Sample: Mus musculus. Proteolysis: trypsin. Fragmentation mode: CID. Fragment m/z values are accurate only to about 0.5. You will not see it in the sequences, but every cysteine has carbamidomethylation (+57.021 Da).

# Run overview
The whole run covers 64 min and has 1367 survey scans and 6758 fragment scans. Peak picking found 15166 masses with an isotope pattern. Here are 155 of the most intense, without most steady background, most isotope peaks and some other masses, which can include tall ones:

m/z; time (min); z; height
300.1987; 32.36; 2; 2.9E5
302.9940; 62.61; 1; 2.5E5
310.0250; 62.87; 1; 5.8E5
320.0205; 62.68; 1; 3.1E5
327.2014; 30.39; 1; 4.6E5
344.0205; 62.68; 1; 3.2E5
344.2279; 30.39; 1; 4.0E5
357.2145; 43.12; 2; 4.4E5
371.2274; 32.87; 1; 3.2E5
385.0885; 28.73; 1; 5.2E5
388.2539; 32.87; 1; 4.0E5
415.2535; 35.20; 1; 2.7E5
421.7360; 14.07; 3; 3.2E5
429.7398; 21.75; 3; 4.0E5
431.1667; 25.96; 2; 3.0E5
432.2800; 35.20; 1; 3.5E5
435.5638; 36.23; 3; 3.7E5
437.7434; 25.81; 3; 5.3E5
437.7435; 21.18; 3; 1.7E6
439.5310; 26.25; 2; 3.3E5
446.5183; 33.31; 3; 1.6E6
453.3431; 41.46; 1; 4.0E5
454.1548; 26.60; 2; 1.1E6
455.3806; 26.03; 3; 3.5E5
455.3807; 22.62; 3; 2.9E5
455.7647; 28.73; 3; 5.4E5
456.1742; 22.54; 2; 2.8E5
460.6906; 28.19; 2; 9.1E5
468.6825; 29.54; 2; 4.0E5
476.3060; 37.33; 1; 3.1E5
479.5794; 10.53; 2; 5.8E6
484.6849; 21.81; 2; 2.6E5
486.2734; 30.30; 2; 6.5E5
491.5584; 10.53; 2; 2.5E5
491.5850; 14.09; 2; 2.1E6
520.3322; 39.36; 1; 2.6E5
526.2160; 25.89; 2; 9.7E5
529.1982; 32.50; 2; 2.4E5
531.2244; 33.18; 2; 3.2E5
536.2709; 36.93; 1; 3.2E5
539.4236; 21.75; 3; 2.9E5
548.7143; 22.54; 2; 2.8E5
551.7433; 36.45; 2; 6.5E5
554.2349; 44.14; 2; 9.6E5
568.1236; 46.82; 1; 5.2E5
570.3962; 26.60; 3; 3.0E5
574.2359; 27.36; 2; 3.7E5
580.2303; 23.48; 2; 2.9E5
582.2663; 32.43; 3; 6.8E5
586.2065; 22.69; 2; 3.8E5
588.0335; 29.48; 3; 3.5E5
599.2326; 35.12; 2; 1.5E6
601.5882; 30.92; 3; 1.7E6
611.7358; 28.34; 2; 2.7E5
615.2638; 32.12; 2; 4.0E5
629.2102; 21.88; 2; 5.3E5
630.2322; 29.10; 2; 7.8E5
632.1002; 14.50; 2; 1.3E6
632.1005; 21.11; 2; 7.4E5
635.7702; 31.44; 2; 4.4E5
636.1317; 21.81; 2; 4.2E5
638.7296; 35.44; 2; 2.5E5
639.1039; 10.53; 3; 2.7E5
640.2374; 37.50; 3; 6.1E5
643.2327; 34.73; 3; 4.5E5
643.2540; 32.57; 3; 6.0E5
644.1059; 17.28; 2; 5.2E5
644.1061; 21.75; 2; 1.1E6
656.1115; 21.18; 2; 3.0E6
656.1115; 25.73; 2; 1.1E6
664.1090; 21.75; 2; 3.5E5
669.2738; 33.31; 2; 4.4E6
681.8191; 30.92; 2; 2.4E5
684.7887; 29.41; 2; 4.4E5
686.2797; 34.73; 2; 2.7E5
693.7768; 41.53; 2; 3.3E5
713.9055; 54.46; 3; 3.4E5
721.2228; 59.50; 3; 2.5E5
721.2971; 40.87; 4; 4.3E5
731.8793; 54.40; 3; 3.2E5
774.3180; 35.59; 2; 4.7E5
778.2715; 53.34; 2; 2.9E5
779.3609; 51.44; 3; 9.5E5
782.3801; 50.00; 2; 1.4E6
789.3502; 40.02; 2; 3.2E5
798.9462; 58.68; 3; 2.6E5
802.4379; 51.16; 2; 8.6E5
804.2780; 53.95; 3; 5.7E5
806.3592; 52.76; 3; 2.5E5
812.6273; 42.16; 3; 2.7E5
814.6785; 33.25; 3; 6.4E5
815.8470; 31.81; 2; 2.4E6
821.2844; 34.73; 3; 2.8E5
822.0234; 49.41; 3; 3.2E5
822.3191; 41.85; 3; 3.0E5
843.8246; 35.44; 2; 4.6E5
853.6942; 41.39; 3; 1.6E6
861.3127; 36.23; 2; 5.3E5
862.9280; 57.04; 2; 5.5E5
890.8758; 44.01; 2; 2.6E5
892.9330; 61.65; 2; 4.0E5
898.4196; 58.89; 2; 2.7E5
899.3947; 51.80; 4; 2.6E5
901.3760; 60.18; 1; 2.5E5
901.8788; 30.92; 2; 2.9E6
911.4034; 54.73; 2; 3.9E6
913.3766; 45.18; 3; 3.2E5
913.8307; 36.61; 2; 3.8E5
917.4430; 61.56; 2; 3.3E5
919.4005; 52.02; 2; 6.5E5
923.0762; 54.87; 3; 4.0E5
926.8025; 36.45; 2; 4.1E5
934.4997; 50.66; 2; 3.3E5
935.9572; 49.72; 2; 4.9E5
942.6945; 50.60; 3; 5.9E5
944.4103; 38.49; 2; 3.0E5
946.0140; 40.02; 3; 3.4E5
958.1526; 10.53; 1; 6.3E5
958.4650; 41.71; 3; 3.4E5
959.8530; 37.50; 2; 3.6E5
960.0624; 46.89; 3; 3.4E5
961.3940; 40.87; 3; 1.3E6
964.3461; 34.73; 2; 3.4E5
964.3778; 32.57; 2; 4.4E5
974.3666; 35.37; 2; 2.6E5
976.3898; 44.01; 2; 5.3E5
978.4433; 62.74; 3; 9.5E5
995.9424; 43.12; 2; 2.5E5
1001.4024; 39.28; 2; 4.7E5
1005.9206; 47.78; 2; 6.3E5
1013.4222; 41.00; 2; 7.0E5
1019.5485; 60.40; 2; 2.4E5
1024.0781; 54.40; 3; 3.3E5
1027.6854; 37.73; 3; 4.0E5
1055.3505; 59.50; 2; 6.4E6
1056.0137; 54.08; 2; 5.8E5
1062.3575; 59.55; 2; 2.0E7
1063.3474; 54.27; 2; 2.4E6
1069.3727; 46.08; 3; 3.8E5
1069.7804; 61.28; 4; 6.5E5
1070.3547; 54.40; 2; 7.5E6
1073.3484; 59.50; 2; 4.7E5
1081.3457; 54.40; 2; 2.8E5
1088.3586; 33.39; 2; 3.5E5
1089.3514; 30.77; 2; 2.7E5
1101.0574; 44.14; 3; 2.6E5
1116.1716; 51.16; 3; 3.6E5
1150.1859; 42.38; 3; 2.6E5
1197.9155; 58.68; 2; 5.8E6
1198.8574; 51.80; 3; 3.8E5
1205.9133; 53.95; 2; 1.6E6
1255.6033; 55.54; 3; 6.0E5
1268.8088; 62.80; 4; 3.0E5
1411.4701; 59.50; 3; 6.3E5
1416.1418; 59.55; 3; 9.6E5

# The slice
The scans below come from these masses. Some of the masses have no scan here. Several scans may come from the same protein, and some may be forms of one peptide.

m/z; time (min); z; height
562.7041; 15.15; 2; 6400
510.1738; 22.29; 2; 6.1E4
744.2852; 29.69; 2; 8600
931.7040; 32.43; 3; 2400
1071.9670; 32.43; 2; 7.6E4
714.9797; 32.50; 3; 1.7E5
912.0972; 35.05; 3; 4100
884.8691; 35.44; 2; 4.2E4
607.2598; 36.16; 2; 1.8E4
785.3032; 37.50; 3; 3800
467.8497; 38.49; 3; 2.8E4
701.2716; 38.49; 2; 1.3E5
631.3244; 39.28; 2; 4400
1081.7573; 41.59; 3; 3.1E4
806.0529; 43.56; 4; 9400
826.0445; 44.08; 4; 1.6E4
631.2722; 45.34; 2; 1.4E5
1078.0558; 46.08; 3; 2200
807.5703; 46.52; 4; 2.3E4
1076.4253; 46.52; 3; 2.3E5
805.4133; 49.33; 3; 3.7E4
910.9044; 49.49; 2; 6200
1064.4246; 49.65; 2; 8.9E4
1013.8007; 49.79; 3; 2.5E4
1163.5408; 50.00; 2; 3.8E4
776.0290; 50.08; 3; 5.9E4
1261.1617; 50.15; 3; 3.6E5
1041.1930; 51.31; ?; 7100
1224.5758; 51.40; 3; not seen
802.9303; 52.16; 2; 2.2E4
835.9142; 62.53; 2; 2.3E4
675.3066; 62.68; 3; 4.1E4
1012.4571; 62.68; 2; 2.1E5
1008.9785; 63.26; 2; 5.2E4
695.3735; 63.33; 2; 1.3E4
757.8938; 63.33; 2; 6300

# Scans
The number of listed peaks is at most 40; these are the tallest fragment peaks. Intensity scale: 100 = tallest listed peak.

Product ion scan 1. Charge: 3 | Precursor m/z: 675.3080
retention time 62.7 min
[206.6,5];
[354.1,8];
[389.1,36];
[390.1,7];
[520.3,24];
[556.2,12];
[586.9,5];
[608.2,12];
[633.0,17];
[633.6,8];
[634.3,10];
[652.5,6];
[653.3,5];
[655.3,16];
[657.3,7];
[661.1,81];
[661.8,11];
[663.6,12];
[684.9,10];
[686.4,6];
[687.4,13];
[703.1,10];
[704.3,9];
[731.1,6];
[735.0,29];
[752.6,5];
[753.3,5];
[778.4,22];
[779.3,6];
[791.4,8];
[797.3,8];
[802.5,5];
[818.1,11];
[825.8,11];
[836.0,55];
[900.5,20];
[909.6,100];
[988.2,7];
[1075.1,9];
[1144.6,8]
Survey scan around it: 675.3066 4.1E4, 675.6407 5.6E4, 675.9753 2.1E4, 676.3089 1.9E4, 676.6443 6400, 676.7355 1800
Annotated peaks: y4 at 389.1; y5 at 520.3; y8 at 791.4; y13++ at 633.0; y15++ at 735.0; y16++ at 778.4; y17++ at 836.0; y18++ at 909.6; b2 at 354.1; b4 at 556.2; b5 at 703.1; b8 at 988.2; b15++ at 818.1; y7-H2O at 686.4; y18-H2O++ at 900.5; b11-H2O++ at 608.2; y14++ or b12++ at 661.1; b13-H2O++ or y7-NH3 at 687.4; y4 13C at 390.1
Assignment: (+43.01)-YFDSFGDLSSASAIMGNAK
Confidence in the match: 0.80
Protein: Hemoglobin subunit beta-1 (Hbb-b1, P02088) (or a close relative), if the peptide is right

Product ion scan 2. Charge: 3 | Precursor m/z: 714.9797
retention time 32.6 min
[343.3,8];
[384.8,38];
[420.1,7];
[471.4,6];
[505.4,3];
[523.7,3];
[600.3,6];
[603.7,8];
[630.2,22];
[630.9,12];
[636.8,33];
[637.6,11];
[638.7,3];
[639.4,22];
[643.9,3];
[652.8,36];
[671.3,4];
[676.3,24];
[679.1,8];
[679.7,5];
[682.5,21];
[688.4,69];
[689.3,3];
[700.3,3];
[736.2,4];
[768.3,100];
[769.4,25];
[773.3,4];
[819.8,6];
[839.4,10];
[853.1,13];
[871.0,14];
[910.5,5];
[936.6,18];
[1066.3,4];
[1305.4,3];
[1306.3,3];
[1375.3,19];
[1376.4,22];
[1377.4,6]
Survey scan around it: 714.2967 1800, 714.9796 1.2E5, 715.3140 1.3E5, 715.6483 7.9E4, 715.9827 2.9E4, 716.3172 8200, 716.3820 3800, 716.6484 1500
Annotated peaks: y3 at 343.3; y4 at 471.4; y5 at 600.3; y6 at 671.3; y7 at 768.3; y7++ at 384.8; y8 at 839.4; y8++ at 420.1; y9 at 910.5; y13++ at 636.8; b8 at 871.0; b13++ at 652.8; b14 at 1375.3; b14++ at 688.4; b19++ at 936.6; b8-H3PO4 at 773.3; b8-H2O at 853.1; b13-H3PO4++ at 603.7; b13-H2O++ at 643.9; b14-H3PO4++ at 639.4; prec-H3PO4+++ at 682.5; y7 13C at 769.4
Assignment: GPS(+79.97)PSS(+79.97)PTPPPAAAPAEQAPR
Confidence in the match: 0.60
Alternative assignments: GPSPS(+79.97)S(+79.97)PTPPPAAAPAEQAPR, 0.15; GPS(+79.97)PS(+79.97)SPTPPPAAAPAEQAPR, 0.10; GPS(+79.97)PSSPT(+79.97)PPPAAAPAEQAPR, 0.10
Protein: Glucocorticoid-induced transcript 1 protein (Glcci1, Q8K3I9)

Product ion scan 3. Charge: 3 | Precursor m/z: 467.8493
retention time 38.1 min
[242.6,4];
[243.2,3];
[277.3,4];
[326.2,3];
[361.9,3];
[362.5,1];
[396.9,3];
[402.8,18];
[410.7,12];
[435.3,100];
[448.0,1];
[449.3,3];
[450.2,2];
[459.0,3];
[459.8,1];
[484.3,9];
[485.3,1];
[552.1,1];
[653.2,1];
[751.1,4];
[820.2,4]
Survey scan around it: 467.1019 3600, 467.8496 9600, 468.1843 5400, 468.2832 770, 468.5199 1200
Annotated peaks: y4 at 484.3; y4++ at 242.6; y5++ at 326.2; b5 at 751.1; y5-H3PO4++ at 277.3; b5-H3PO4 at 653.2; b6-H3PO4 at 820.2; b6-H3PO4++ at 410.7; b7-H3PO4++ at 459.0; prec-H3PO4+++ at 435.3; y4 13C at 485.3
Assignment: S(+79.97)RS(+79.97)PYS(+79.97)PVLR
Confidence in the match: 0.90
Protein: Cyclin-dependent kinase 13 (Cdk13, Q69ZA1)

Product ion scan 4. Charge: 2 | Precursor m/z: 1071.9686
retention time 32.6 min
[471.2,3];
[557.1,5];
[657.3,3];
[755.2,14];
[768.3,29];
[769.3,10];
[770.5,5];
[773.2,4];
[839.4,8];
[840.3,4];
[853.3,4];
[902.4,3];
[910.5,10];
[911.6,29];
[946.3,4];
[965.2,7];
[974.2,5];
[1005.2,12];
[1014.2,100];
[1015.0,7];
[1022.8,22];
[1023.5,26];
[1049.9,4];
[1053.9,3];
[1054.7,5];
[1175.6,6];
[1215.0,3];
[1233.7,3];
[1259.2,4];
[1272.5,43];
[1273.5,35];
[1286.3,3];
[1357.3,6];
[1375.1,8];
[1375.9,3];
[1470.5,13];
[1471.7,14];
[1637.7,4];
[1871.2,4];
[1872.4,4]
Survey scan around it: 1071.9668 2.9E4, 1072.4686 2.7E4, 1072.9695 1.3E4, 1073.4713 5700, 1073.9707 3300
Annotated peaks: y4 at 471.2; y7 at 768.3; y8 at 839.4; y9 at 910.5; y12 at 1175.6; y13 at 1272.5; y15 at 1470.5; y16 at 1637.7; y18++ at 911.6; y18-H2O++ at 902.4; b8-H3PO4 at 773.2; b8-H2O at 853.3; b13-H2O at 1286.3; b14-H2O at 1357.3; prec-H3PO4++ at 1023.5; y7 13C at 769.3; y8 13C at 840.3; y13 13C at 1273.5; y15 13C at 1471.7
Assignment: GPS(+79.97)PSS(+79.97)PTPPPAAAPAEQAPR
Confidence in the match: 0.60
Alternative assignments: GPSPS(+79.97)S(+79.97)PTPPPAAAPAEQAPR, 0.15; GPS(+79.97)PSSPT(+79.97)PPPAAAPAEQAPR, 0.10; GPS(+79.97)PS(+79.97)SPTPPPAAAPAEQAPR, 0.10
Protein: Glucocorticoid-induced transcript 1 protein (Glcci1, Q8K3I9)

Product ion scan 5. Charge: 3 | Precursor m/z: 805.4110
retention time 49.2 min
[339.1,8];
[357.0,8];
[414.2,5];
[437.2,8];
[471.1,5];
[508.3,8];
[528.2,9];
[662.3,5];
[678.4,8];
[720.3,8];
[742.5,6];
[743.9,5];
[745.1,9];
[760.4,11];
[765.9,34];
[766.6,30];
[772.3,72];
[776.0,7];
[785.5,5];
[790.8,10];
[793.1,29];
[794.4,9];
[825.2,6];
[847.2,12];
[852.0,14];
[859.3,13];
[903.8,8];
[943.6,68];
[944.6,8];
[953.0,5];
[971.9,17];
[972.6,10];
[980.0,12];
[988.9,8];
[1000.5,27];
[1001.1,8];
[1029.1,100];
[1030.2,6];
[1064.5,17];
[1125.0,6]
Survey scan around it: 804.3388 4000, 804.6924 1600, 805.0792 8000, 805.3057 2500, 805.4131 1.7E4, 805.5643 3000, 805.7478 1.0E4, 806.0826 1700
Annotated peaks: y3 at 437.2; y4 at 508.3; y6 at 678.4; y18++ at 760.4; y23++ at 943.6; y24++ at 971.9; y25++ at 1000.5; y26++ at 1029.1; y27++ at 1064.5
Assignment: (+43.01)-AATAGGGPGAAAGAVGAGGAAAASGLAVYR
Confidence in the match: 0.35
Protein: SWI/SNF complex subunit SMARCC1 (Smarcc1, P97496), if the peptide is right

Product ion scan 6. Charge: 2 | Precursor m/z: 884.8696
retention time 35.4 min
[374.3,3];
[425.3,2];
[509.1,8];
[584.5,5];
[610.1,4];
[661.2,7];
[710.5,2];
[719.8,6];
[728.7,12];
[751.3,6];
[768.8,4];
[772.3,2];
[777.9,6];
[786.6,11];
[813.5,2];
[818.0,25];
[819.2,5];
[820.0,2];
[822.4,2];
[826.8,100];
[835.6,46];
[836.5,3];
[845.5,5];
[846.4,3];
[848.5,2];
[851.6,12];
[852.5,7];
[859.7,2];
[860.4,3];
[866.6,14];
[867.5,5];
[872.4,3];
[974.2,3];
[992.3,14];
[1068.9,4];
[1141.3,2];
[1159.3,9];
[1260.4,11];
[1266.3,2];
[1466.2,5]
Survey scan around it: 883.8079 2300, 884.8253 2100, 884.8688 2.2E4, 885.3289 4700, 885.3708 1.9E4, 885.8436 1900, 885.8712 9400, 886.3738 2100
Annotated peaks: y3 at 374.3; y6 at 751.3; y9 at 992.3; y10 at 1159.3; y11 at 1260.4; y13++ at 728.7; y14++ at 772.3; b5 at 509.1; b6 at 610.1; y9-H2O at 974.2; y10-H2O at 1141.3; y13-H2O++ at 719.8; prec-H3PO4++ at 835.6
Assignment: (-17.03)-QNSPVTS(+79.97)PGSS(+79.97)PLAQR
Confidence in the match: 0.80
Alternative assignments: (-17.03)-QNSPVTSPGS(+79.97)S(+79.97)PLAQR, 0.10
Protein: E3 ubiquitin-protein ligase CBL-B (Cblb, Q3TTA7)

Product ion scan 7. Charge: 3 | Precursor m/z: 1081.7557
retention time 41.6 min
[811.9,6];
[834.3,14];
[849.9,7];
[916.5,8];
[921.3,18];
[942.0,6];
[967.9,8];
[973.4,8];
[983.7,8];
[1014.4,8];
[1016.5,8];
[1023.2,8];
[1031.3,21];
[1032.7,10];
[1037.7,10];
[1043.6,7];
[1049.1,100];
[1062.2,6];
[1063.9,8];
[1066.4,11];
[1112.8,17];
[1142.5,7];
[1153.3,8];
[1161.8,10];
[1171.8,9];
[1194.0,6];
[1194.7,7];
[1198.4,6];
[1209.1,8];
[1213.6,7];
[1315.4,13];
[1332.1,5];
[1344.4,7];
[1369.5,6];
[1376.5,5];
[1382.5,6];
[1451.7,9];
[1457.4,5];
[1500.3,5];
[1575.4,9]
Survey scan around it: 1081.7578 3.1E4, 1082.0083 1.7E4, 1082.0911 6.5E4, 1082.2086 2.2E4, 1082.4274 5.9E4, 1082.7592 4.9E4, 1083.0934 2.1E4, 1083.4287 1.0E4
Annotated peaks: y7 at 834.3; y8 at 921.3; y10 at 1213.6; y19++ at 1194.0; b18++ at 1161.8; b22++ at 1369.5; y9-H2O at 1066.4; y13-H2O++ at 811.9; b12-H2O at 1457.4; b17-H3PO4++ at 1031.3; b18-H3PO4++ at 1112.8; b24-H3PO4++ at 1451.7; prec-H3PO4+++ at 1049.1
Assignment: LEETEVRS(+79.97)VAS(+79.97)NQS(+79.97)EMEYSSLQDM(+15.99)PK
Confidence in the match: 0.30
Alternative assignments: LEET(+79.97)EVRSVAS(+79.97)NQS(+79.97)EMEYSSLQDM(+15.99)PK, 0.15; LEET(+79.97)EVRS(+79.97)VASNQS(+79.97)EMEYSSLQDM(+15.99)PK, 0.15; LEET(+79.97)EVRS(+79.97)VAS(+79.97)NQSEMEYSSLQDM(+15.99)PK, 0.10
Protein: Cell cycle and apoptosis regulator protein 2 (Ccar2, Q8VDP4), if the peptide is right

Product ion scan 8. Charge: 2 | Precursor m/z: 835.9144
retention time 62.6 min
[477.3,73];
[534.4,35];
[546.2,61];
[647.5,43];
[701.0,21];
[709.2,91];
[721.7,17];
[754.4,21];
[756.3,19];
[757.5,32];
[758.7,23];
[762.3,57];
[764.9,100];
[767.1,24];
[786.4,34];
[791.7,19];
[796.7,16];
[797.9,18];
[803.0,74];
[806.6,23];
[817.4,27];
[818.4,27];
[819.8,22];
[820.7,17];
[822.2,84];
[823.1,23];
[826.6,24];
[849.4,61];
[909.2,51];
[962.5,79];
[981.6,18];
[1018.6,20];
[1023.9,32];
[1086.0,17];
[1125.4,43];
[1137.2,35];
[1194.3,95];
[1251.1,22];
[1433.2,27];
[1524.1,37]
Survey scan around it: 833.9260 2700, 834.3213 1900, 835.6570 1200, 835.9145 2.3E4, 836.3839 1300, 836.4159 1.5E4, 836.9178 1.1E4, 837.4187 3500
Annotated peaks: y4 at 477.3; y5 at 534.4; y6 at 647.5; y7 at 762.3; y8 at 849.4; y9 at 962.5; y10 at 1125.4; y14++ at 764.9; b5 at 546.2; b6 at 709.2; b7 at 822.2; b8 at 909.2; b11 at 1194.3; prec-H2O++ at 826.6; b7 13C at 823.1
Assignment: (+43.01)-VFANAYLSDLGGCIK
Confidence in the match: 0.90
Protein: Aldehyde dehydrogenase 1A1 (Aldh1a1, P24549)

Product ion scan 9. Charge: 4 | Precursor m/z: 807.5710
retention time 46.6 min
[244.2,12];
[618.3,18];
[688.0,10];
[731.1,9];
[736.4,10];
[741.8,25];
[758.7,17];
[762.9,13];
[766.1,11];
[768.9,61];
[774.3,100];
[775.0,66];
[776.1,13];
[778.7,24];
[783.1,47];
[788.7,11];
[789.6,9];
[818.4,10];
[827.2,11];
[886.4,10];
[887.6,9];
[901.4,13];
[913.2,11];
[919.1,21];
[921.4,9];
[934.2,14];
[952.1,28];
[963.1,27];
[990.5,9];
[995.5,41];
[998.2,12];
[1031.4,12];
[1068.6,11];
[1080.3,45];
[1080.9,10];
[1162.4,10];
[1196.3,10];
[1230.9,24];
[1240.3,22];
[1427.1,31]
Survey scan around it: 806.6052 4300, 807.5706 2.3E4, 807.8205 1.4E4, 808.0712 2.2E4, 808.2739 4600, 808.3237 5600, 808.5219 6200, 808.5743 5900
Annotated peaks: y2 at 244.2; y5 at 618.3; y7 at 818.4; y9 at 1068.6; y15++ at 934.2; b17++ at 1080.3; b18++ at 1162.4; b23++ at 1427.1; b15-H3PO4++ at 901.4; b17-H3PO4++ at 1031.4; b20-H2O++ or b20-NH3++ at 1240.3; prec-H3PO4++++ at 783.1
Assignment: LEETEVRS(+79.97)VAS(+79.97)NQS(+79.97)EMEYSSLQDMPK
Confidence in the match: 0.30
Alternative assignments: LEET(+79.97)EVRS(+79.97)VAS(+79.97)NQSEMEYSSLQDMPK, 0.20; LEET(+79.97)EVRSVAS(+79.97)NQS(+79.97)EMEYSSLQDMPK, 0.15; LEET(+79.97)EVRS(+79.97)VASNQS(+79.97)EMEYSSLQDMPK, 0.15
Protein: Cell cycle and apoptosis regulator protein 2 (Ccar2, Q8VDP4), if the peptide is right

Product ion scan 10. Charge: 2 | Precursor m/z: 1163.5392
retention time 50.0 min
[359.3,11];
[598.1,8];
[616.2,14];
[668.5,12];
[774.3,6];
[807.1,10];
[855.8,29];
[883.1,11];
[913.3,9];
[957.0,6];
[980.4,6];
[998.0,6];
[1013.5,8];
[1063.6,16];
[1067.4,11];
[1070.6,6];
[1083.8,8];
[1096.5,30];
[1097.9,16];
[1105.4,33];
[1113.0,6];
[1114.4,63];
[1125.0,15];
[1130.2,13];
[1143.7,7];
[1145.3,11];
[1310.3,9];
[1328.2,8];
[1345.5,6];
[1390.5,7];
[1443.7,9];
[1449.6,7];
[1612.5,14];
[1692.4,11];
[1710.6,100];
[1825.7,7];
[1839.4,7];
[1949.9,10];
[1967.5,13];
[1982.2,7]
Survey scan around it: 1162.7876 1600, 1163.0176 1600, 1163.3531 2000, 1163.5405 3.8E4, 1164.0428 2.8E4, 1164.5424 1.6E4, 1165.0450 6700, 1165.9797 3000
Annotated peaks: y3 at 359.3; y6 at 668.5; y11 at 1328.2; y12 at 1443.7; y15 at 1710.6; y15++ at 855.8; y16 at 1825.7; y16++ at 913.3; y17++ at 957.0; y18++ at 1013.5; b6 at 616.2; b9 at 883.1; b13 at 1390.5; b18 at 1967.5; y10-H3PO4 at 1063.6; y10-H2O at 1143.7; y12-H3PO4 at 1345.5; y15-H3PO4 at 1612.5; b6-H2O at 598.1; b10-H2O at 980.4; b11-H3PO4 at 1067.4; y14++ or y15-H3PO4++ at 807.1; prec-H3PO4++ at 1114.4
Assignment: NSVLSDPGLDS(+79.97)PQTS(+79.97)PVILAR
Confidence in the match: 0.85
Alternative assignments: NSVLSDPGLDS(+79.97)PQT(+79.97)SPVILAR, 0.10
Protein: Rho guanine nucleotide exchange factor 11 (Arhgef11, Q68FM7)

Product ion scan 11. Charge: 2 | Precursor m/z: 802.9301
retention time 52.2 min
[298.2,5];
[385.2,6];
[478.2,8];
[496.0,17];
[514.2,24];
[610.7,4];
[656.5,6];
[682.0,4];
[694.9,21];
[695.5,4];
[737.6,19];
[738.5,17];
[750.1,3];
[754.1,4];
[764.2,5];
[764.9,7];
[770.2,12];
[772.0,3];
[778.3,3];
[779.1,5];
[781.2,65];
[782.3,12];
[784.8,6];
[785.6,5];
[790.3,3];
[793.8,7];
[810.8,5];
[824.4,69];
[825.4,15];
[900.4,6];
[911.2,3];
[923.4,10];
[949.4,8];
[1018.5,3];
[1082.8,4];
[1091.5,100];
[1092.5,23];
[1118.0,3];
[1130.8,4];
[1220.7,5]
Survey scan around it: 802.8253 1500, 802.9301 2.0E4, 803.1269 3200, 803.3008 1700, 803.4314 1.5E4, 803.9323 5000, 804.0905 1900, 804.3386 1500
Annotated peaks: y6 at 656.5; y8 at 824.4; y9 at 923.4; y11 at 1091.5; y14++ at 694.9; y15++ at 737.6; b5 at 514.2; b8 at 781.2; b10 at 949.4; b5-H2O at 496.0; b8-NH3 at 764.2; prec-H2O++ at 793.8; b8 13C at 782.3; y8 13C at 825.4; y11 13C at 1092.5
Assignment: (+43.01)-SSPAQPAVPAPLADLK
Confidence in the match: 0.40
Protein: Aldehyde dehydrogenase 1A1 (Aldh1a1, P24549), if the peptide is right

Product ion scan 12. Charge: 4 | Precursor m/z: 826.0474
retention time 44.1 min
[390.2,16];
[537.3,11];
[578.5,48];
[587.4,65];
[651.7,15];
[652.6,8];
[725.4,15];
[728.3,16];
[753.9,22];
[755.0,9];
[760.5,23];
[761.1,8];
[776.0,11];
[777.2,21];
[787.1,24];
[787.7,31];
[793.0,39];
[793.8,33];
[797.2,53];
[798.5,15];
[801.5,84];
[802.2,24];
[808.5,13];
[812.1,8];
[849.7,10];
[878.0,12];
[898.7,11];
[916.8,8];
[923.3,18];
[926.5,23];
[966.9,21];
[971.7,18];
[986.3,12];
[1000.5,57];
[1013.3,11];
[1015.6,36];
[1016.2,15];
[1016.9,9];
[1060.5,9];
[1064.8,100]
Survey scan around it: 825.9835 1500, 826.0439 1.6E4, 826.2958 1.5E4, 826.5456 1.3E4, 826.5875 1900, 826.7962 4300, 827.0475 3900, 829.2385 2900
Annotated peaks: y4 at 390.2; y5 at 537.3; y12++ at 587.4; y14++ at 725.4; y15++ at 753.9; b17++ at 1000.5; b18++ at 1064.8; b16-H3PO4++ at 878.0; prec-H3PO4++++ at 801.5
Assignment: NYAGEEEEEGS(+79.97)GS(+79.97)S(+79.97)EGFEPPAADGQFSGAR
Confidence in the match: 0.35
Alternative assignments: NY(+79.97)AGEEEEEGS(+79.97)GS(+79.97)SEGFEPPAADGQFSGAR, 0.05; NY(+79.97)AGEEEEEGS(+79.97)GSS(+79.97)EGFEPPAADGQFSGAR, 0.05
Protein: Y-box-binding protein 3 (Ybx3, Q9JKB3), if the peptide is right

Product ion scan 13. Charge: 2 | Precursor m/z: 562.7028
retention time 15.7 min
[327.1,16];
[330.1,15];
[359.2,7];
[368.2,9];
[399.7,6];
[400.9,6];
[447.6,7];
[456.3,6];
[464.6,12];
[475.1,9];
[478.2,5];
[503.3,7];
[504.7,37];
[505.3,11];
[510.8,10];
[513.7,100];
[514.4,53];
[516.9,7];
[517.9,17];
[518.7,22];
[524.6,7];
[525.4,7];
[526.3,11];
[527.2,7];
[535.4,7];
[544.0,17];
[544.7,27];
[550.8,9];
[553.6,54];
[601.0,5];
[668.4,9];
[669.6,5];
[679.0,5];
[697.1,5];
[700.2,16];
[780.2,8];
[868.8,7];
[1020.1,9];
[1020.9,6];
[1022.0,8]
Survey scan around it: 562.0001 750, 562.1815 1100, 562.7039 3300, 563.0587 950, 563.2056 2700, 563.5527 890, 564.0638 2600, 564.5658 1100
Annotated peaks: y3 at 359.2; y4 at 526.3; y6 at 700.2; b4-H3PO4 at 327.1; b7-H3PO4 at 668.4; prec-H3PO4++ at 513.7; prec-H2O++ at 553.6
Assignment: S(+79.97)GSISSS(+79.97)PSR
Confidence in the match: 0.35
Alternative assignments: SGS(+79.97)ISSS(+79.97)PSR, 0.30; SGSIS(+79.97)SS(+79.97)PSR, 0.10
Protein: Delta(14)-sterol reductase LBR (Lbr, Q3U9G9), if the peptide is right

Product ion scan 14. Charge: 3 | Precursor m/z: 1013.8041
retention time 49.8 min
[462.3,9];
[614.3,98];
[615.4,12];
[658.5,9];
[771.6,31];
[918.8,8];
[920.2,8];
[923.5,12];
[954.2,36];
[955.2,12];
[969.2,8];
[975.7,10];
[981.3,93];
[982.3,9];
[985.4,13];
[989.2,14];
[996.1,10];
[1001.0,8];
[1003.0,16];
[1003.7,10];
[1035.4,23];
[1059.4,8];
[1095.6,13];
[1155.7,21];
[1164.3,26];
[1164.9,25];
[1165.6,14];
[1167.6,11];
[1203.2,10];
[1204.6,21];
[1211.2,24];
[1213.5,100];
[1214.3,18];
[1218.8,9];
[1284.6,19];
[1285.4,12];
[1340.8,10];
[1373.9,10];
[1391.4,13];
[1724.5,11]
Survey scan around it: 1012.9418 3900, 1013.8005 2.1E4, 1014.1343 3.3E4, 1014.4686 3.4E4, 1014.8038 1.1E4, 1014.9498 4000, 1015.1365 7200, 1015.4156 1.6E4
Annotated peaks: y6 at 614.3; y9 at 923.5; y9++ at 462.3; y12++ at 658.5; y14++ at 771.6; y16++ at 918.8; y18++ at 1003.0; y20++ at 1095.6; y22++ at 1167.6; y23++ at 1211.2; y24++ at 1284.6; b11 at 1035.4; b17 at 1724.5; b20++ at 1059.4; b23++ at 1213.5; b23-H3PO4++ at 1164.9; b23-H2O++ at 1204.6; b27-H3PO4++ at 1340.8; y17++ or y18-H3PO4++ at 954.2; prec-H3PO4+++ at 981.3; y6 13C at 615.4
Assignment: GLTTVFSGSGQPAS(+79.97)QPES(+79.97)PQPLVSPAPSR
Confidence in the match: 0.90
Protein: Espin (Espn, Q9ET47)

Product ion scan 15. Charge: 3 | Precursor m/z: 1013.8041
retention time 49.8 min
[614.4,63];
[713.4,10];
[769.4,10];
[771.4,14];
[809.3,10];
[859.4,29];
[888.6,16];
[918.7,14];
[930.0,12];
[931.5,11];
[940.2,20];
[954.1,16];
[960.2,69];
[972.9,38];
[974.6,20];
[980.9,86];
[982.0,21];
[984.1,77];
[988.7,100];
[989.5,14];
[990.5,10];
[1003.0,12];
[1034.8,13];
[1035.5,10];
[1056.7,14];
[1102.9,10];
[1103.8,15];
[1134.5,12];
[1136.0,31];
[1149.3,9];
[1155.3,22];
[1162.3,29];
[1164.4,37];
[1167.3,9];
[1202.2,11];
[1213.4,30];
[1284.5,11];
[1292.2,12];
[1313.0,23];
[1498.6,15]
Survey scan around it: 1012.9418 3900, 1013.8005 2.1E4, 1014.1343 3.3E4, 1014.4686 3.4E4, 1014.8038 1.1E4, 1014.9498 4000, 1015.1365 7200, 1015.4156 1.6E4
Same precursor as scan 14 and at about the same time. The peaks in common include scan 14's b11, b23++, y6, y14++, y16++, y18++, y22++ and y24++.
Annotated peaks: y6 at 614.4; y7 at 713.4; y14++ at 771.4; y16++ at 918.7; y18++ at 1003.0; y22++ at 1167.3; y24++ at 1284.5; b11 at 1035.5; b15 at 1498.6; b23++ at 1213.4; y18-H3PO4++ at 954.1; y23-H3PO4++ at 1162.3; y23-H2O++ at 1202.2; b22-H2O++ at 1155.3; b26-H3PO4++ at 1292.2; b22++ or b23-H3PO4++ at 1164.4; prec-H3PO4+++ at 980.9
Assignment: GLTTVFSGSGQPAS(+79.97)QPES(+79.97)PQPLVSPAPSR
Confidence in the match: 0.85
Protein: Espin (Espn, Q9ET47)

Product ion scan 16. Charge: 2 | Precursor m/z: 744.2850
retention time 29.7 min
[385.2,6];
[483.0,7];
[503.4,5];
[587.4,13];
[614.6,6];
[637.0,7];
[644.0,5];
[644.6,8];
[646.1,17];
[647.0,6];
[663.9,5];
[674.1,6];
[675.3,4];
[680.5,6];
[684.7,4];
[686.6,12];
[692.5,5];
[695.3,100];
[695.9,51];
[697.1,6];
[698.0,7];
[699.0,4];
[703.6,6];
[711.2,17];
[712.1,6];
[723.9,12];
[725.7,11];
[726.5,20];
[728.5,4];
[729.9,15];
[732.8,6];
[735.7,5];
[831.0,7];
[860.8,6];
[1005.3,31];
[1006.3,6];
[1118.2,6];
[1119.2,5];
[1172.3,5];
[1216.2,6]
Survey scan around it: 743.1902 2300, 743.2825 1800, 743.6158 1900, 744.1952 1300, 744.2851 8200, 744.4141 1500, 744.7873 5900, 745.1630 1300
Annotated peaks: y8 at 1005.3; y8++ at 503.4; y9 at 1172.3; b4 at 483.0; b10 at 1216.2; y10-H3PO4++ at 587.4; b4-H3PO4 at 385.2; b10-H3PO4 at 1118.2; y11-H3PO4++ or y5 at 644.6; prec-H3PO4++ at 695.3; y8 13C at 1006.3
Assignment: TDVS(+79.97)PPS(+79.97)PQM(+15.99)PR
Confidence in the match: 0.90
Protein: Calmodulin-regulated spectrin-associated protein 1 (Camsap1, A2AHC3)

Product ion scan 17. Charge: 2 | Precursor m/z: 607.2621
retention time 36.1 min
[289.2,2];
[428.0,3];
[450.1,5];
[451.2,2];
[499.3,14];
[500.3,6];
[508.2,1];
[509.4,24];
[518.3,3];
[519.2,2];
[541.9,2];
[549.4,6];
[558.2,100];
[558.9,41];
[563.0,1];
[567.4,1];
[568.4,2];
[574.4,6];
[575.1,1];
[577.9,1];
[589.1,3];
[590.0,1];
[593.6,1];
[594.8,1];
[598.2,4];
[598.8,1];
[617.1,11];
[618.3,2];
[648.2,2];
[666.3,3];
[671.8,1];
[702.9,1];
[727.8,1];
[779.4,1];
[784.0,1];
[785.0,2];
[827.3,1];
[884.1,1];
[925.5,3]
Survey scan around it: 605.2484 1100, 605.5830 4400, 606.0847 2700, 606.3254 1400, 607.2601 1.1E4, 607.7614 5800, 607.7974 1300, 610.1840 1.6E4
Annotated peaks: y5 at 499.3; y6 at 666.3; b7 at 925.5; y6-H3PO4 at 568.4; b4-H3PO4 at 450.1; b5-H3PO4 at 617.1; b7-H3PO4 at 827.3; prec-H3PO4++ at 558.2; prec-H2O++ at 598.2; b4-H3PO4 13C at 451.2; y5 13C at 500.3; b5-H3PO4 13C at 618.3
Assignment: (-17.03)-QRS(+79.97)LS(+79.97)PLGGR
Confidence in the match: 0.99
Protein: Cyclin-dependent kinase 13 (Cdk13, Q69ZA1)

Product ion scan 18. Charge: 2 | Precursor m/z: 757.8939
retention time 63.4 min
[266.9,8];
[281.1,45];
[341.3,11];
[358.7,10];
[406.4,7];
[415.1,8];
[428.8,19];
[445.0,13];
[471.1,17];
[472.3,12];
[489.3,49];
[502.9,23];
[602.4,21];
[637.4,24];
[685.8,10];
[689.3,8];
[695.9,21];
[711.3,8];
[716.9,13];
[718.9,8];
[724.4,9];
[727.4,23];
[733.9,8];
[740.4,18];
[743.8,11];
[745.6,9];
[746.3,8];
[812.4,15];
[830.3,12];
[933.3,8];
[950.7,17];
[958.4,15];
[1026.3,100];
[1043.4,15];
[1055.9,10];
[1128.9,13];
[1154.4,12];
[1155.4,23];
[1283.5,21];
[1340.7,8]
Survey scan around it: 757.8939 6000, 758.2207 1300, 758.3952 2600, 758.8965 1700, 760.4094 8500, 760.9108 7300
Annotated peaks: y4 at 489.3; y5 at 602.4; y7 at 830.3; y8 at 958.4; y12++ at 685.8; b9 at 1026.3; b10 at 1155.4; b11 at 1283.5; b12 at 1340.7; y7-H2O at 812.4
Assignment: (+43.01)-TLEAVQDLLEQGR
Confidence in the match: 0.90
Protein: Fatty acid synthase (Fasn, P19096)

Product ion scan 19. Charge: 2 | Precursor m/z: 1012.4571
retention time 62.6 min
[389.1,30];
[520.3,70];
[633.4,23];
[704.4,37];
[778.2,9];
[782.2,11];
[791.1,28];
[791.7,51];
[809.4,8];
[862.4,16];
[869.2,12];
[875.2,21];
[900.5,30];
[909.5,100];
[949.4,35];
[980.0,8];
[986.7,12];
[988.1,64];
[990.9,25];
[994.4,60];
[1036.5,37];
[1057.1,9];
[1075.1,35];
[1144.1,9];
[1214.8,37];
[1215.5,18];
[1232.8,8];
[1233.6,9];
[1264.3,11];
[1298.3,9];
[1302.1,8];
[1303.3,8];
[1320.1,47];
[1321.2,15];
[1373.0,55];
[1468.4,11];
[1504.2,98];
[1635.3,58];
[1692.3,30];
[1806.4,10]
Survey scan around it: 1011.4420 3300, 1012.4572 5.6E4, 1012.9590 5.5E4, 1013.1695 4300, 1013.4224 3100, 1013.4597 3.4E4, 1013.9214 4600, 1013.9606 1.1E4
Annotated peaks: y4 at 389.1; y5 at 520.3; y6 at 633.4; y7 at 704.4; y8 at 791.1; y9 at 862.4; y10 at 949.4; y11 at 1036.5; y13 at 1264.3; y15 at 1468.4; y16++ at 778.2; y18++ at 909.5; b7 at 875.2; b8 at 988.1; b9 at 1075.1; b11 at 1233.6; y18-H2O++ at 900.5; b11-H2O at 1215.5
Assignment: (+43.01)-YFDSFGDLSSASAIMGNAK
Confidence in the match: 0.90
Protein: Hemoglobin subunit beta-1 (Hbb-b1, P02088) (or a close relative)

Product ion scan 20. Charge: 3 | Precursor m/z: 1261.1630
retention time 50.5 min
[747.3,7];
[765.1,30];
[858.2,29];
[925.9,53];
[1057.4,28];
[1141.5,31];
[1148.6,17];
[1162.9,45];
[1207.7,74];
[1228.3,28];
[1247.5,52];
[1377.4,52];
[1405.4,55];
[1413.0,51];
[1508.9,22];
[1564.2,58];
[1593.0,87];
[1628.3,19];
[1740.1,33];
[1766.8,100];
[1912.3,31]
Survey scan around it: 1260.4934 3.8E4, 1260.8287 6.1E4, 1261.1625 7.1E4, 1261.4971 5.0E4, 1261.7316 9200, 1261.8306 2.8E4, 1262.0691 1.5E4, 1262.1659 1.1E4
Annotated peaks: no ion series assigned
Assignment: no peptide assigned

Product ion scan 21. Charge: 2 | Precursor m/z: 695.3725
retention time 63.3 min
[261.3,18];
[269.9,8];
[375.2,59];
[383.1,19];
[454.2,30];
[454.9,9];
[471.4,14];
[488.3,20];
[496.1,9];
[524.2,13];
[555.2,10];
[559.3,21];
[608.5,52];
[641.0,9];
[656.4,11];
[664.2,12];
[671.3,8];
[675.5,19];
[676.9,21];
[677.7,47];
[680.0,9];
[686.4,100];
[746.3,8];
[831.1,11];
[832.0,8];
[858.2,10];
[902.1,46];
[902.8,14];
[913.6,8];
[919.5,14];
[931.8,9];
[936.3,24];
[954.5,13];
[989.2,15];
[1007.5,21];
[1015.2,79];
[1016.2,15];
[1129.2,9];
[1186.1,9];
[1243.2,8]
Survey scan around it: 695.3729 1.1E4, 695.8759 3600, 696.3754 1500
Annotated peaks: y3 at 261.3; y4 at 375.2; y5 at 488.3; y6 at 559.3; y9 at 936.3; y10 at 1007.5; b2 at 269.9; b3 at 383.1; b4 at 454.2; b5 at 555.2; b7 at 831.1; y7-NH3 at 671.3; y12-H2O++ at 608.5; prec-H2O++ at 686.4; b7 13C at 832.0
Assignment: (+43.01)-LLLATM(+15.99)EALNGGK
Confidence in the match: 0.90
Protein: Aldehyde dehydrogenase 1A1 (Aldh1a1, P24549)

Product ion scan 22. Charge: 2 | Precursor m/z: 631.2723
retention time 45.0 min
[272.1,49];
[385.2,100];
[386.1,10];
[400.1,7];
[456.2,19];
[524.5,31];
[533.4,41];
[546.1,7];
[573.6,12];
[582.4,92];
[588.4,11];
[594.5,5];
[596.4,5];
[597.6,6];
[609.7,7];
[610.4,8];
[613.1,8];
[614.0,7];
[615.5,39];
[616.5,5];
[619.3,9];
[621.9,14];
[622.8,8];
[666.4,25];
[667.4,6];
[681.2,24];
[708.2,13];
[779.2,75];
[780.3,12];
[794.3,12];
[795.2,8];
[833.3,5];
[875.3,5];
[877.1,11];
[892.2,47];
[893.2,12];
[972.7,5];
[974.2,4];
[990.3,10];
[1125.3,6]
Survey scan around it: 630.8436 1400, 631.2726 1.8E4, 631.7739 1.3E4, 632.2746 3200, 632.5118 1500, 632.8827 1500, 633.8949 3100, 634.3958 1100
Annotated peaks: y2 at 272.1; y3 at 385.2; y4 at 456.2; y6 at 666.4; y7 at 833.3; b8 at 990.3; b6-H3PO4 at 708.2; b7-H3PO4 at 779.2; b8-H3PO4 at 892.2; prec-H3PO4++ at 582.4; y3 13C at 386.1; y6 13C at 667.4; b7-H3PO4 13C at 780.3; b8-H3PO4 13C at 893.2
Assignment: FNS(+79.97)S(+79.97)PLALPR
Confidence in the match: 0.99
Protein: BEN domain containing 2 (Bend2, A0A140LIQ5)

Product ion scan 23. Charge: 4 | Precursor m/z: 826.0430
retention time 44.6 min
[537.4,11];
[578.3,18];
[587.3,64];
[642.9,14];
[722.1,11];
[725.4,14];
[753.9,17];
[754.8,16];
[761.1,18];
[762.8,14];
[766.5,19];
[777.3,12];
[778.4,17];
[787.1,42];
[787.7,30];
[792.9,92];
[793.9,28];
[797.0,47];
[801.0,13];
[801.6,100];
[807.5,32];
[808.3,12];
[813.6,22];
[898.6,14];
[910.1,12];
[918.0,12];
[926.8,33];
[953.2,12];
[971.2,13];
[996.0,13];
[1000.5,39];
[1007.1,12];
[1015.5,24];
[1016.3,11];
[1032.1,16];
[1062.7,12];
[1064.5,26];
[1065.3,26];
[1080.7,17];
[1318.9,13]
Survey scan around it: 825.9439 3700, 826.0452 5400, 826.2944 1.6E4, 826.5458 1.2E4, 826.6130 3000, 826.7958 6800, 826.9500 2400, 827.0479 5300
Annotated peaks: y5 at 537.4; y7 at 722.1; y12++ at 587.3; y14++ at 725.4; y15++ at 753.9; b15++ at 898.6; b16++ at 926.8; b17++ at 1000.5; b24++ at 1318.9; b19-H3PO4++ at 1064.5; prec-H3PO4++++ at 801.6
Assignment: NYAGEEEEEGS(+79.97)GS(+79.97)S(+79.97)EGFEPPAADGQFSGAR
Confidence in the match: 0.35
Alternative assignments: NY(+79.97)AGEEEEEGS(+79.97)GS(+79.97)SEGFEPPAADGQFSGAR, 0.10; NY(+79.97)AGEEEEEGS(+79.97)GSS(+79.97)EGFEPPAADGQFSGAR, 0.05; NY(+79.97)AGEEEEEGSGS(+79.97)S(+79.97)EGFEPPAADGQFSGAR, 0.05
Protein: Y-box-binding protein 3 (Ybx3, Q9JKB3), if the peptide is right

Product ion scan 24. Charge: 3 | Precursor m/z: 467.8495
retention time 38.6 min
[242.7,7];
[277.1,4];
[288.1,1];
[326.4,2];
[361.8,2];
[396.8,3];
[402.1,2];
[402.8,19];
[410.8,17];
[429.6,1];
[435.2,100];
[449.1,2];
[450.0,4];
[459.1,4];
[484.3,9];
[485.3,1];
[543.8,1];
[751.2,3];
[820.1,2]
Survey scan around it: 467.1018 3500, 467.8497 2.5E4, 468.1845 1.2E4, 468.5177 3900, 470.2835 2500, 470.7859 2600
The same precursor as scan 3. The peaks in common include scan 3's b5, y4, y4++ and y5++.
Annotated peaks: y2 at 288.1; y4 at 484.3; y4++ at 242.7; y5++ at 326.4; b5 at 751.2; y5-H3PO4++ at 277.1; b6-H3PO4 at 820.1; b6-H3PO4++ at 410.8; b7-H3PO4++ at 459.1; prec-H3PO4+++ at 435.2; y4 13C at 485.3
Assignment: S(+79.97)RS(+79.97)PYS(+79.97)PVLR
Confidence in the match: 0.85
Protein: Cyclin-dependent kinase 13 (Cdk13, Q69ZA1)

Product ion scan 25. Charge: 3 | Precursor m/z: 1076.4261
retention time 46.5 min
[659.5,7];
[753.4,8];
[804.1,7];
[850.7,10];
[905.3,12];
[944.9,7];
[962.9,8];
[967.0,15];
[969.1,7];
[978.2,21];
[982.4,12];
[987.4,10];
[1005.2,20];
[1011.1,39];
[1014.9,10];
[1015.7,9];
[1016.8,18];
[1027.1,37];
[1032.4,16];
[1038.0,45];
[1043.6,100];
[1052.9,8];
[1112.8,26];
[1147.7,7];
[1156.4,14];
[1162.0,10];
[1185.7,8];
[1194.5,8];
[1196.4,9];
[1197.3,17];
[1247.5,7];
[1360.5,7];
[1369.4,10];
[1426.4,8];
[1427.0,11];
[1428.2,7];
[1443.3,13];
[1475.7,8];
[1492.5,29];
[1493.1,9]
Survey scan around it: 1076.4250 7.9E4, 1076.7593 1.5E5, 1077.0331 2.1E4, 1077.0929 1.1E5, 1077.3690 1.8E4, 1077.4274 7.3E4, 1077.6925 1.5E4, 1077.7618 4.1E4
Annotated peaks: y8 at 905.3; y17++ at 1052.9; b10 at 1194.5; b12 at 1475.7; b18++ at 1162.0; b23++ at 1427.0; b13-H3PO4++ at 753.4; b16-H3PO4++ at 967.0; b18-H3PO4++ at 1112.8; b19-H3PO4++ at 1156.4; b19-H2O++ at 1196.4; b22-H2O++ at 1360.5; b24++ or b25-H3PO4++ at 1492.5; prec-H3PO4+++ at 1043.6
Assignment: LEETEVRS(+79.97)VAS(+79.97)NQS(+79.97)EMEYSSLQDMPK
Confidence in the match: 0.40
Alternative assignments: LEET(+79.97)EVRSVAS(+79.97)NQS(+79.97)EMEYSSLQDMPK, 0.25; LEET(+79.97)EVRS(+79.97)VASNQS(+79.97)EMEYSSLQDMPK, 0.10
Protein: Cell cycle and apoptosis regulator protein 2 (Ccar2, Q8VDP4), if the peptide is right

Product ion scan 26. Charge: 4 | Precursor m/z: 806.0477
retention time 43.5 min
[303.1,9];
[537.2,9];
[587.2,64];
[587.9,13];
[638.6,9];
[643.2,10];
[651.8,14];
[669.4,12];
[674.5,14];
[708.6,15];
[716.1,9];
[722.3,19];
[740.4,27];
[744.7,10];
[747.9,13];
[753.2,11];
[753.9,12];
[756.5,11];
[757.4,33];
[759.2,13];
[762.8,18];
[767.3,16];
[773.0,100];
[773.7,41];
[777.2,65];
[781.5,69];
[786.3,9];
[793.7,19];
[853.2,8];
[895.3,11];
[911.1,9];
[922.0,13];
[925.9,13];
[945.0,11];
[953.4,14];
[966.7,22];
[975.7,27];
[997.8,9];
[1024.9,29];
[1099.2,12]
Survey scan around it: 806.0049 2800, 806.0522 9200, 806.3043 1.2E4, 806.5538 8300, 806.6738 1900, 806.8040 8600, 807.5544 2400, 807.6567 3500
Annotated peaks: y3 at 303.1; y5 at 537.2; y7 at 722.3; y12++ at 587.2; y13++ at 651.8; y15++ at 753.9; b18-H3PO4++ at 975.7; prec-H3PO4++++ at 781.5
Assignment: NYAGEEEEEGS(+79.97)GS(+79.97)SEGFEPPAADGQFSGAR
Confidence in the match: 0.30
Alternative assignments: NYAGEEEEEGS(+79.97)GSS(+79.97)EGFEPPAADGQFSGAR, 0.25; NYAGEEEEEGSGS(+79.97)S(+79.97)EGFEPPAADGQFSGAR, 0.20; NY(+79.97)AGEEEEEGS(+79.97)GSSEGFEPPAADGQFSGAR, 0.05
Protein: Y-box-binding protein 3 (Ybx3, Q9JKB3), if the peptide is right

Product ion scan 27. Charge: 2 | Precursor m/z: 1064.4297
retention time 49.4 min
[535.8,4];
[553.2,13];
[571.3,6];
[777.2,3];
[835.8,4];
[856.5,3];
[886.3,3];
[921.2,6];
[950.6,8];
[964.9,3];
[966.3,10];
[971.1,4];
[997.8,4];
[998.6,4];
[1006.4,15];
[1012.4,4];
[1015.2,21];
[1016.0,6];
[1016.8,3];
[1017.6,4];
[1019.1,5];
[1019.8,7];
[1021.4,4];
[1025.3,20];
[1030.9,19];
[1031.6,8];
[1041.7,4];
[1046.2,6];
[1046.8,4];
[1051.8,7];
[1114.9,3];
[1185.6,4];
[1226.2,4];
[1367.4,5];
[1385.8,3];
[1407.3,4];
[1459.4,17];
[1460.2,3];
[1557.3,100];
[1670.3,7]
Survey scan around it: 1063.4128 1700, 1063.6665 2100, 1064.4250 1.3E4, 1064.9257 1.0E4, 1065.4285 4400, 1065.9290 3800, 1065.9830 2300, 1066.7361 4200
Annotated peaks: y7 at 777.2; y10 at 1226.2; y13 at 1557.3; y14 at 1670.3; y14++ at 835.8; y15++ at 886.3; b5 at 571.3; y13-H3PO4 at 1459.4; b5-H2O at 553.2; prec-H3PO4++ at 1015.2
Assignment: NLETLPSFS(+79.97)S(+79.97)DEEDSVAK
Confidence in the match: 0.35
Alternative assignments: NLETLPSFSS(+79.97)DEEDS(+79.97)VAK, 0.25; NLETLPSFS(+79.97)SDEEDS(+79.97)VAK, 0.20
Protein: Proline-rich protein 12 (Prr12, E9PYL2), if the peptide is right

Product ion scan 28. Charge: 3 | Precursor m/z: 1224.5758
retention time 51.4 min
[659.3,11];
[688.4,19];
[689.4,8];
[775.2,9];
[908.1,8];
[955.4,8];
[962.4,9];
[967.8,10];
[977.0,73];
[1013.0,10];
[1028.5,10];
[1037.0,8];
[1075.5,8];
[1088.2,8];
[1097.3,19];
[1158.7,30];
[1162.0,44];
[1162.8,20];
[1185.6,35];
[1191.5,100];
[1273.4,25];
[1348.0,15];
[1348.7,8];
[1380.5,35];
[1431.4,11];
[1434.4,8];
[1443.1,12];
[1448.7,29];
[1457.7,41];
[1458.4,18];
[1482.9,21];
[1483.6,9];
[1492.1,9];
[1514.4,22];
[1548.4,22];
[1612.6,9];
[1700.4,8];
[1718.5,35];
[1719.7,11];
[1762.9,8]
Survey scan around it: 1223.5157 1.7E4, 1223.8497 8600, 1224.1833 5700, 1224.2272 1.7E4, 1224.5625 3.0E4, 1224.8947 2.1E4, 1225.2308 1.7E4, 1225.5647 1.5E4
Annotated peaks: y6 at 688.4; y10 at 1028.5; y14 at 1380.5; y16 at 1548.4; y19++ at 977.0; y23++ at 1162.0; y30++ at 1457.7; y31++ at 1514.4; y33++ at 1612.6; y33+++ at 1075.5; b13 at 1348.7; b17 at 1718.5; b18++ at 908.1; b30++ at 1492.1; b35++ at 1762.9; y15-NH3 at 1434.4; y19-H2O++ at 967.8; y30-H2O++ at 1448.7; b6-H3PO4 at 659.3; b20-H3PO4++ at 1013.0; b22-H3PO4++ at 1097.3; b23-H2O++ at 1185.6; b26-H3PO4++ at 1273.4; b30-H3PO4++ at 1443.1; prec-H3PO4+++ at 1191.5; y6 13C at 689.4
Assignment: S(+79.97)LS(+79.97)PVLPAAHGSAPASDPCFPAPSPAPAATPPEAFK with an M+1 precursor
Confidence in the match: 0.90
Protein: Rho guanine nucleotide exchange factor 18 (Arhgef18, Q6P9R4)

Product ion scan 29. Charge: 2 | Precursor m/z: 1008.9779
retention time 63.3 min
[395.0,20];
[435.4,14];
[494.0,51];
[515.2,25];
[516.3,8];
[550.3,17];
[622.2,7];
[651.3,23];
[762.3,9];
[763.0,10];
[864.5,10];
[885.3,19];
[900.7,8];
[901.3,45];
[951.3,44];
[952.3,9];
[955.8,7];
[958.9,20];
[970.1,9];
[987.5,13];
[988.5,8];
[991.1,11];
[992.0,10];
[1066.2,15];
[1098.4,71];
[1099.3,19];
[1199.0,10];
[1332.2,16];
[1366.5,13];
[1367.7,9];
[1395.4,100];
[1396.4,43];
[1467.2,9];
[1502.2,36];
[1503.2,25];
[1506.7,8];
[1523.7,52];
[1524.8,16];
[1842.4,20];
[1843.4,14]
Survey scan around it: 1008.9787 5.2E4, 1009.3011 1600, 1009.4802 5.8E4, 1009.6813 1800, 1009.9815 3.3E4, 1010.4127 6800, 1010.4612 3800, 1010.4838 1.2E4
Annotated peaks: y4 at 550.3; y5 at 651.3; y7 at 864.5; y8 at 951.3; y9 at 1098.4; y12 at 1395.4; y13 at 1523.7; y13++ at 762.3; y15++ at 885.3; y16++ at 958.9; b3 at 395.0; b4 at 494.0; b5 at 622.2; b9 at 1066.2; b12 at 1366.5; y13-NH3 at 1506.7; b8-H2O at 901.3; y8 13C at 952.3; y9 13C at 1099.3; b12 13C at 1367.7; y12 13C at 1396.4; y13 13C at 1524.8
Assignment: (+43.01)-GFFVQPTVFSNVTDEMR
Confidence in the match: 0.90
Protein: Aldehyde dehydrogenase 1A1 (Aldh1a1, P24549) (or a close relative)

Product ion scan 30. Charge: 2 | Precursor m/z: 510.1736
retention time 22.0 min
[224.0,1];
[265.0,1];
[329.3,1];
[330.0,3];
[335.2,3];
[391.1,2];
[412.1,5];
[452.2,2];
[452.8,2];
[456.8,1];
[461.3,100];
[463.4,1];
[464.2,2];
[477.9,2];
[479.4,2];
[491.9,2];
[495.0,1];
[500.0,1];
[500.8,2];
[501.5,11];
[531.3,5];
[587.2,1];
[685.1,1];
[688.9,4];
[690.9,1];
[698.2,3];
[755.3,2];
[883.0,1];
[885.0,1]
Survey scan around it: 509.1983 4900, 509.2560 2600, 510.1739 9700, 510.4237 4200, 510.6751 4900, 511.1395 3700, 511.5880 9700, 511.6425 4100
Annotated peaks: y2 at 335.2; y4 at 531.3; y5 at 698.2; b3-H3PO4 at 224.0; b4-H3PO4 at 391.1; b6-H3PO4 at 587.2; prec-H3PO4++ at 461.3; prec-H2O++ at 501.5
Assignment: S(+79.97)PGS(+79.97)PVCR
Confidence in the match: 0.99
Protein: Glucocorticoid-induced transcript 1 protein (Glcci1, Q8K3I9)

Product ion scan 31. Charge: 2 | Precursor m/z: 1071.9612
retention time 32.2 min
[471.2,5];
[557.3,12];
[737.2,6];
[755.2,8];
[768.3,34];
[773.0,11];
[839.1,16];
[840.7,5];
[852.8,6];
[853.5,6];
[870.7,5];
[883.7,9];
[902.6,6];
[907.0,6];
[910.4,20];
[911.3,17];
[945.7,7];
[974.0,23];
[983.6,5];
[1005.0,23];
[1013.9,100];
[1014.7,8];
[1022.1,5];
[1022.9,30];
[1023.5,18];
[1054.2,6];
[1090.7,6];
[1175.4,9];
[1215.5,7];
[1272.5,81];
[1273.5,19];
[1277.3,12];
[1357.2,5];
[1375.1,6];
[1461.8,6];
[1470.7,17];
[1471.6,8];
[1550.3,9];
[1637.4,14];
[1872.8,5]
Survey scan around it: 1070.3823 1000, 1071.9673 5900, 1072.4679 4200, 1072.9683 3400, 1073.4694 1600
Annotated peaks: y4 at 471.2; y7 at 768.3; y8 at 839.1; y9 at 910.4; y12 at 1175.4; y13 at 1272.5; y15 at 1470.7; y16 at 1637.4; y19-H3PO4++ at 945.7; b8-H3PO4 at 773.0; b12-H2O at 1215.5; b14-H3PO4 at 1277.3; b14-H2O at 1357.2; prec-H3PO4++ at 1022.9; y13 13C at 1273.5; y15 13C at 1471.6
Assignment: GPS(+79.97)PSS(+79.97)PTPPPAAAPAEQAPR
Confidence in the match: 0.70
Alternative assignments: GPS(+79.97)PS(+79.97)SPTPPPAAAPAEQAPR, 0.20
Protein: Glucocorticoid-induced transcript 1 protein (Glcci1, Q8K3I9)

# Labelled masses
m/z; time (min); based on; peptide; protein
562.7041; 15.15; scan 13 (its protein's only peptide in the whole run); S(+79.97)GSISSS(+79.97)PSR (only a guess); Lbr, if the peptide is right (rests on one peptide)
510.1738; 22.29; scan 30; S(+79.97)PGS(+79.97)PVCR; Glcci1
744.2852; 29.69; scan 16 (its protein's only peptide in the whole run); TDVS(+79.97)PPS(+79.97)PQM(+15.99)PR; Camsap1 (rests on one peptide)
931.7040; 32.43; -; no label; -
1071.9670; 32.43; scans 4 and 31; GPS(+79.97)PSS(+79.97)PTPPPAAAPAEQAPR (site uncertain); Glcci1
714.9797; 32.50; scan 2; GPS(+79.97)PSS(+79.97)PTPPPAAAPAEQAPR (site uncertain); Glcci1
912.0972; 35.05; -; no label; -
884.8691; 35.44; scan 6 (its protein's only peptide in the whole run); (-17.03)-QNSPVTS(+79.97)PGSS(+79.97)PLAQR (site uncertain); Cblb (rests on one peptide)
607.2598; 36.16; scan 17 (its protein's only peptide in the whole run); (-17.03)-QRS(+79.97)LS(+79.97)PLGGR; Cdk13 (rests on one peptide)
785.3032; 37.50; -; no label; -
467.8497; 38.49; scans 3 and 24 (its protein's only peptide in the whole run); S(+79.97)RS(+79.97)PYS(+79.97)PVLR; Cdk13 (rests on one peptide)
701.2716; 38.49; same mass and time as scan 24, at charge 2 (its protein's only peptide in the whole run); S(+79.97)RS(+79.97)PYS(+79.97)PVLR; Cdk13 (rests on one peptide)
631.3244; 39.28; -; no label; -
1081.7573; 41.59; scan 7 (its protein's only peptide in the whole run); LEETEVRS(+79.97)VAS(+79.97)NQS(+79.97)EMEYSSLQDM(+15.99)PK (only a guess); Ccar2, if the peptide is right (rests on one peptide)
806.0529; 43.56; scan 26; NYAGEEEEEGS(+79.97)GS(+79.97)SEGFEPPAADGQFSGAR (only a guess); Ybx3, if the peptide is right
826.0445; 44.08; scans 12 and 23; NYAGEEEEEGS(+79.97)GS(+79.97)S(+79.97)EGFEPPAADGQFSGAR (only a guess); Ybx3, if the peptide is right
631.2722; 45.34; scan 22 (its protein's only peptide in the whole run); FNS(+79.97)S(+79.97)PLALPR; Bend2 (rests on one peptide)
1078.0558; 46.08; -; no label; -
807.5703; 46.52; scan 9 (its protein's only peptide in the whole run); LEETEVRS(+79.97)VAS(+79.97)NQS(+79.97)EMEYSSLQDMPK (only a guess); Ccar2, if the peptide is right (rests on one peptide)
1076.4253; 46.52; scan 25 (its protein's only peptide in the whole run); LEETEVRS(+79.97)VAS(+79.97)NQS(+79.97)EMEYSSLQDMPK (only a guess); Ccar2, if the peptide is right (rests on one peptide)
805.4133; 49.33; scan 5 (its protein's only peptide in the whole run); (+43.01)-AATAGGGPGAAAGAVGAGGAAAASGLAVYR (only a guess); Smarcc1, if the peptide is right (rests on one peptide)
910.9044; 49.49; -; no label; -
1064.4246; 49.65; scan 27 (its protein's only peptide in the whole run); NLETLPSFS(+79.97)S(+79.97)DEEDSVAK (only a guess); Prr12, if the peptide is right (rests on one peptide)
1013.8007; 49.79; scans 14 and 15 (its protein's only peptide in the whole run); GLTTVFSGSGQPAS(+79.97)QPES(+79.97)PQPLVSPAPSR; Espn (rests on one peptide)
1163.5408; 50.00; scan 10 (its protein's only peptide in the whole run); NSVLSDPGLDS(+79.97)PQTS(+79.97)PVILAR (site uncertain); Arhgef11 (rests on one peptide)
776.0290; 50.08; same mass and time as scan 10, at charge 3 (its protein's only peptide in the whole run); NSVLSDPGLDS(+79.97)PQTS(+79.97)PVILAR (site uncertain); Arhgef11 (rests on one peptide)
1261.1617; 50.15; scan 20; no label; -
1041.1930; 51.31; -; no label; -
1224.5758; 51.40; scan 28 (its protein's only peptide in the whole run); S(+79.97)LS(+79.97)PVLPAAHGSAPASDPCFPAPSPAPAATPPEAFK with an M+1 precursor; Arhgef18 (rests on one peptide)
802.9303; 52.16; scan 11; (+43.01)-SSPAQPAVPAPLADLK (only a guess); Aldh1a1, if the peptide is right
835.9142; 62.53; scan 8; (+43.01)-VFANAYLSDLGGCIK; Aldh1a1
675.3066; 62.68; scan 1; (+43.01)-YFDSFGDLSSASAIMGNAK (uncertain); Hbb-b1 (or a close relative), if the peptide is right
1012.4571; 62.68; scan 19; (+43.01)-YFDSFGDLSSASAIMGNAK; Hbb-b1 (or a close relative)
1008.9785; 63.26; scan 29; (+43.01)-GFFVQPTVFSNVTDEMR; Aldh1a1 (or a close relative)
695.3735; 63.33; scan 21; (+43.01)-LLLATM(+15.99)EALNGGK; Aldh1a1
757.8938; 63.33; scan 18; (+43.01)-TLEAVQDLLEQGR; Fasn

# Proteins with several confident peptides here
- Scans 2, 4, 30 and 31: 2 peptides of Glucocorticoid-induced transcript 1 protein (Glcci1, Q8K3I9). These scans cover residues 94-114 and 136-143 of its 537 residues.
- Scans 3, 17 and 24: 2 peptides of Cyclin-dependent kinase 13 (Cdk13, Q69ZA1). These scans cover residues 314-323 and 396-405 of its 1511 residues.
- Scans 8, 21 and 29: 3 peptides of Aldehyde dehydrogenase 1A1 (Aldh1a1, P24549). These scans cover residues 101-128 and 379-395 of its 501 residues. 1 of the peptides could also come from a close relative. Scan 11 may belong here too.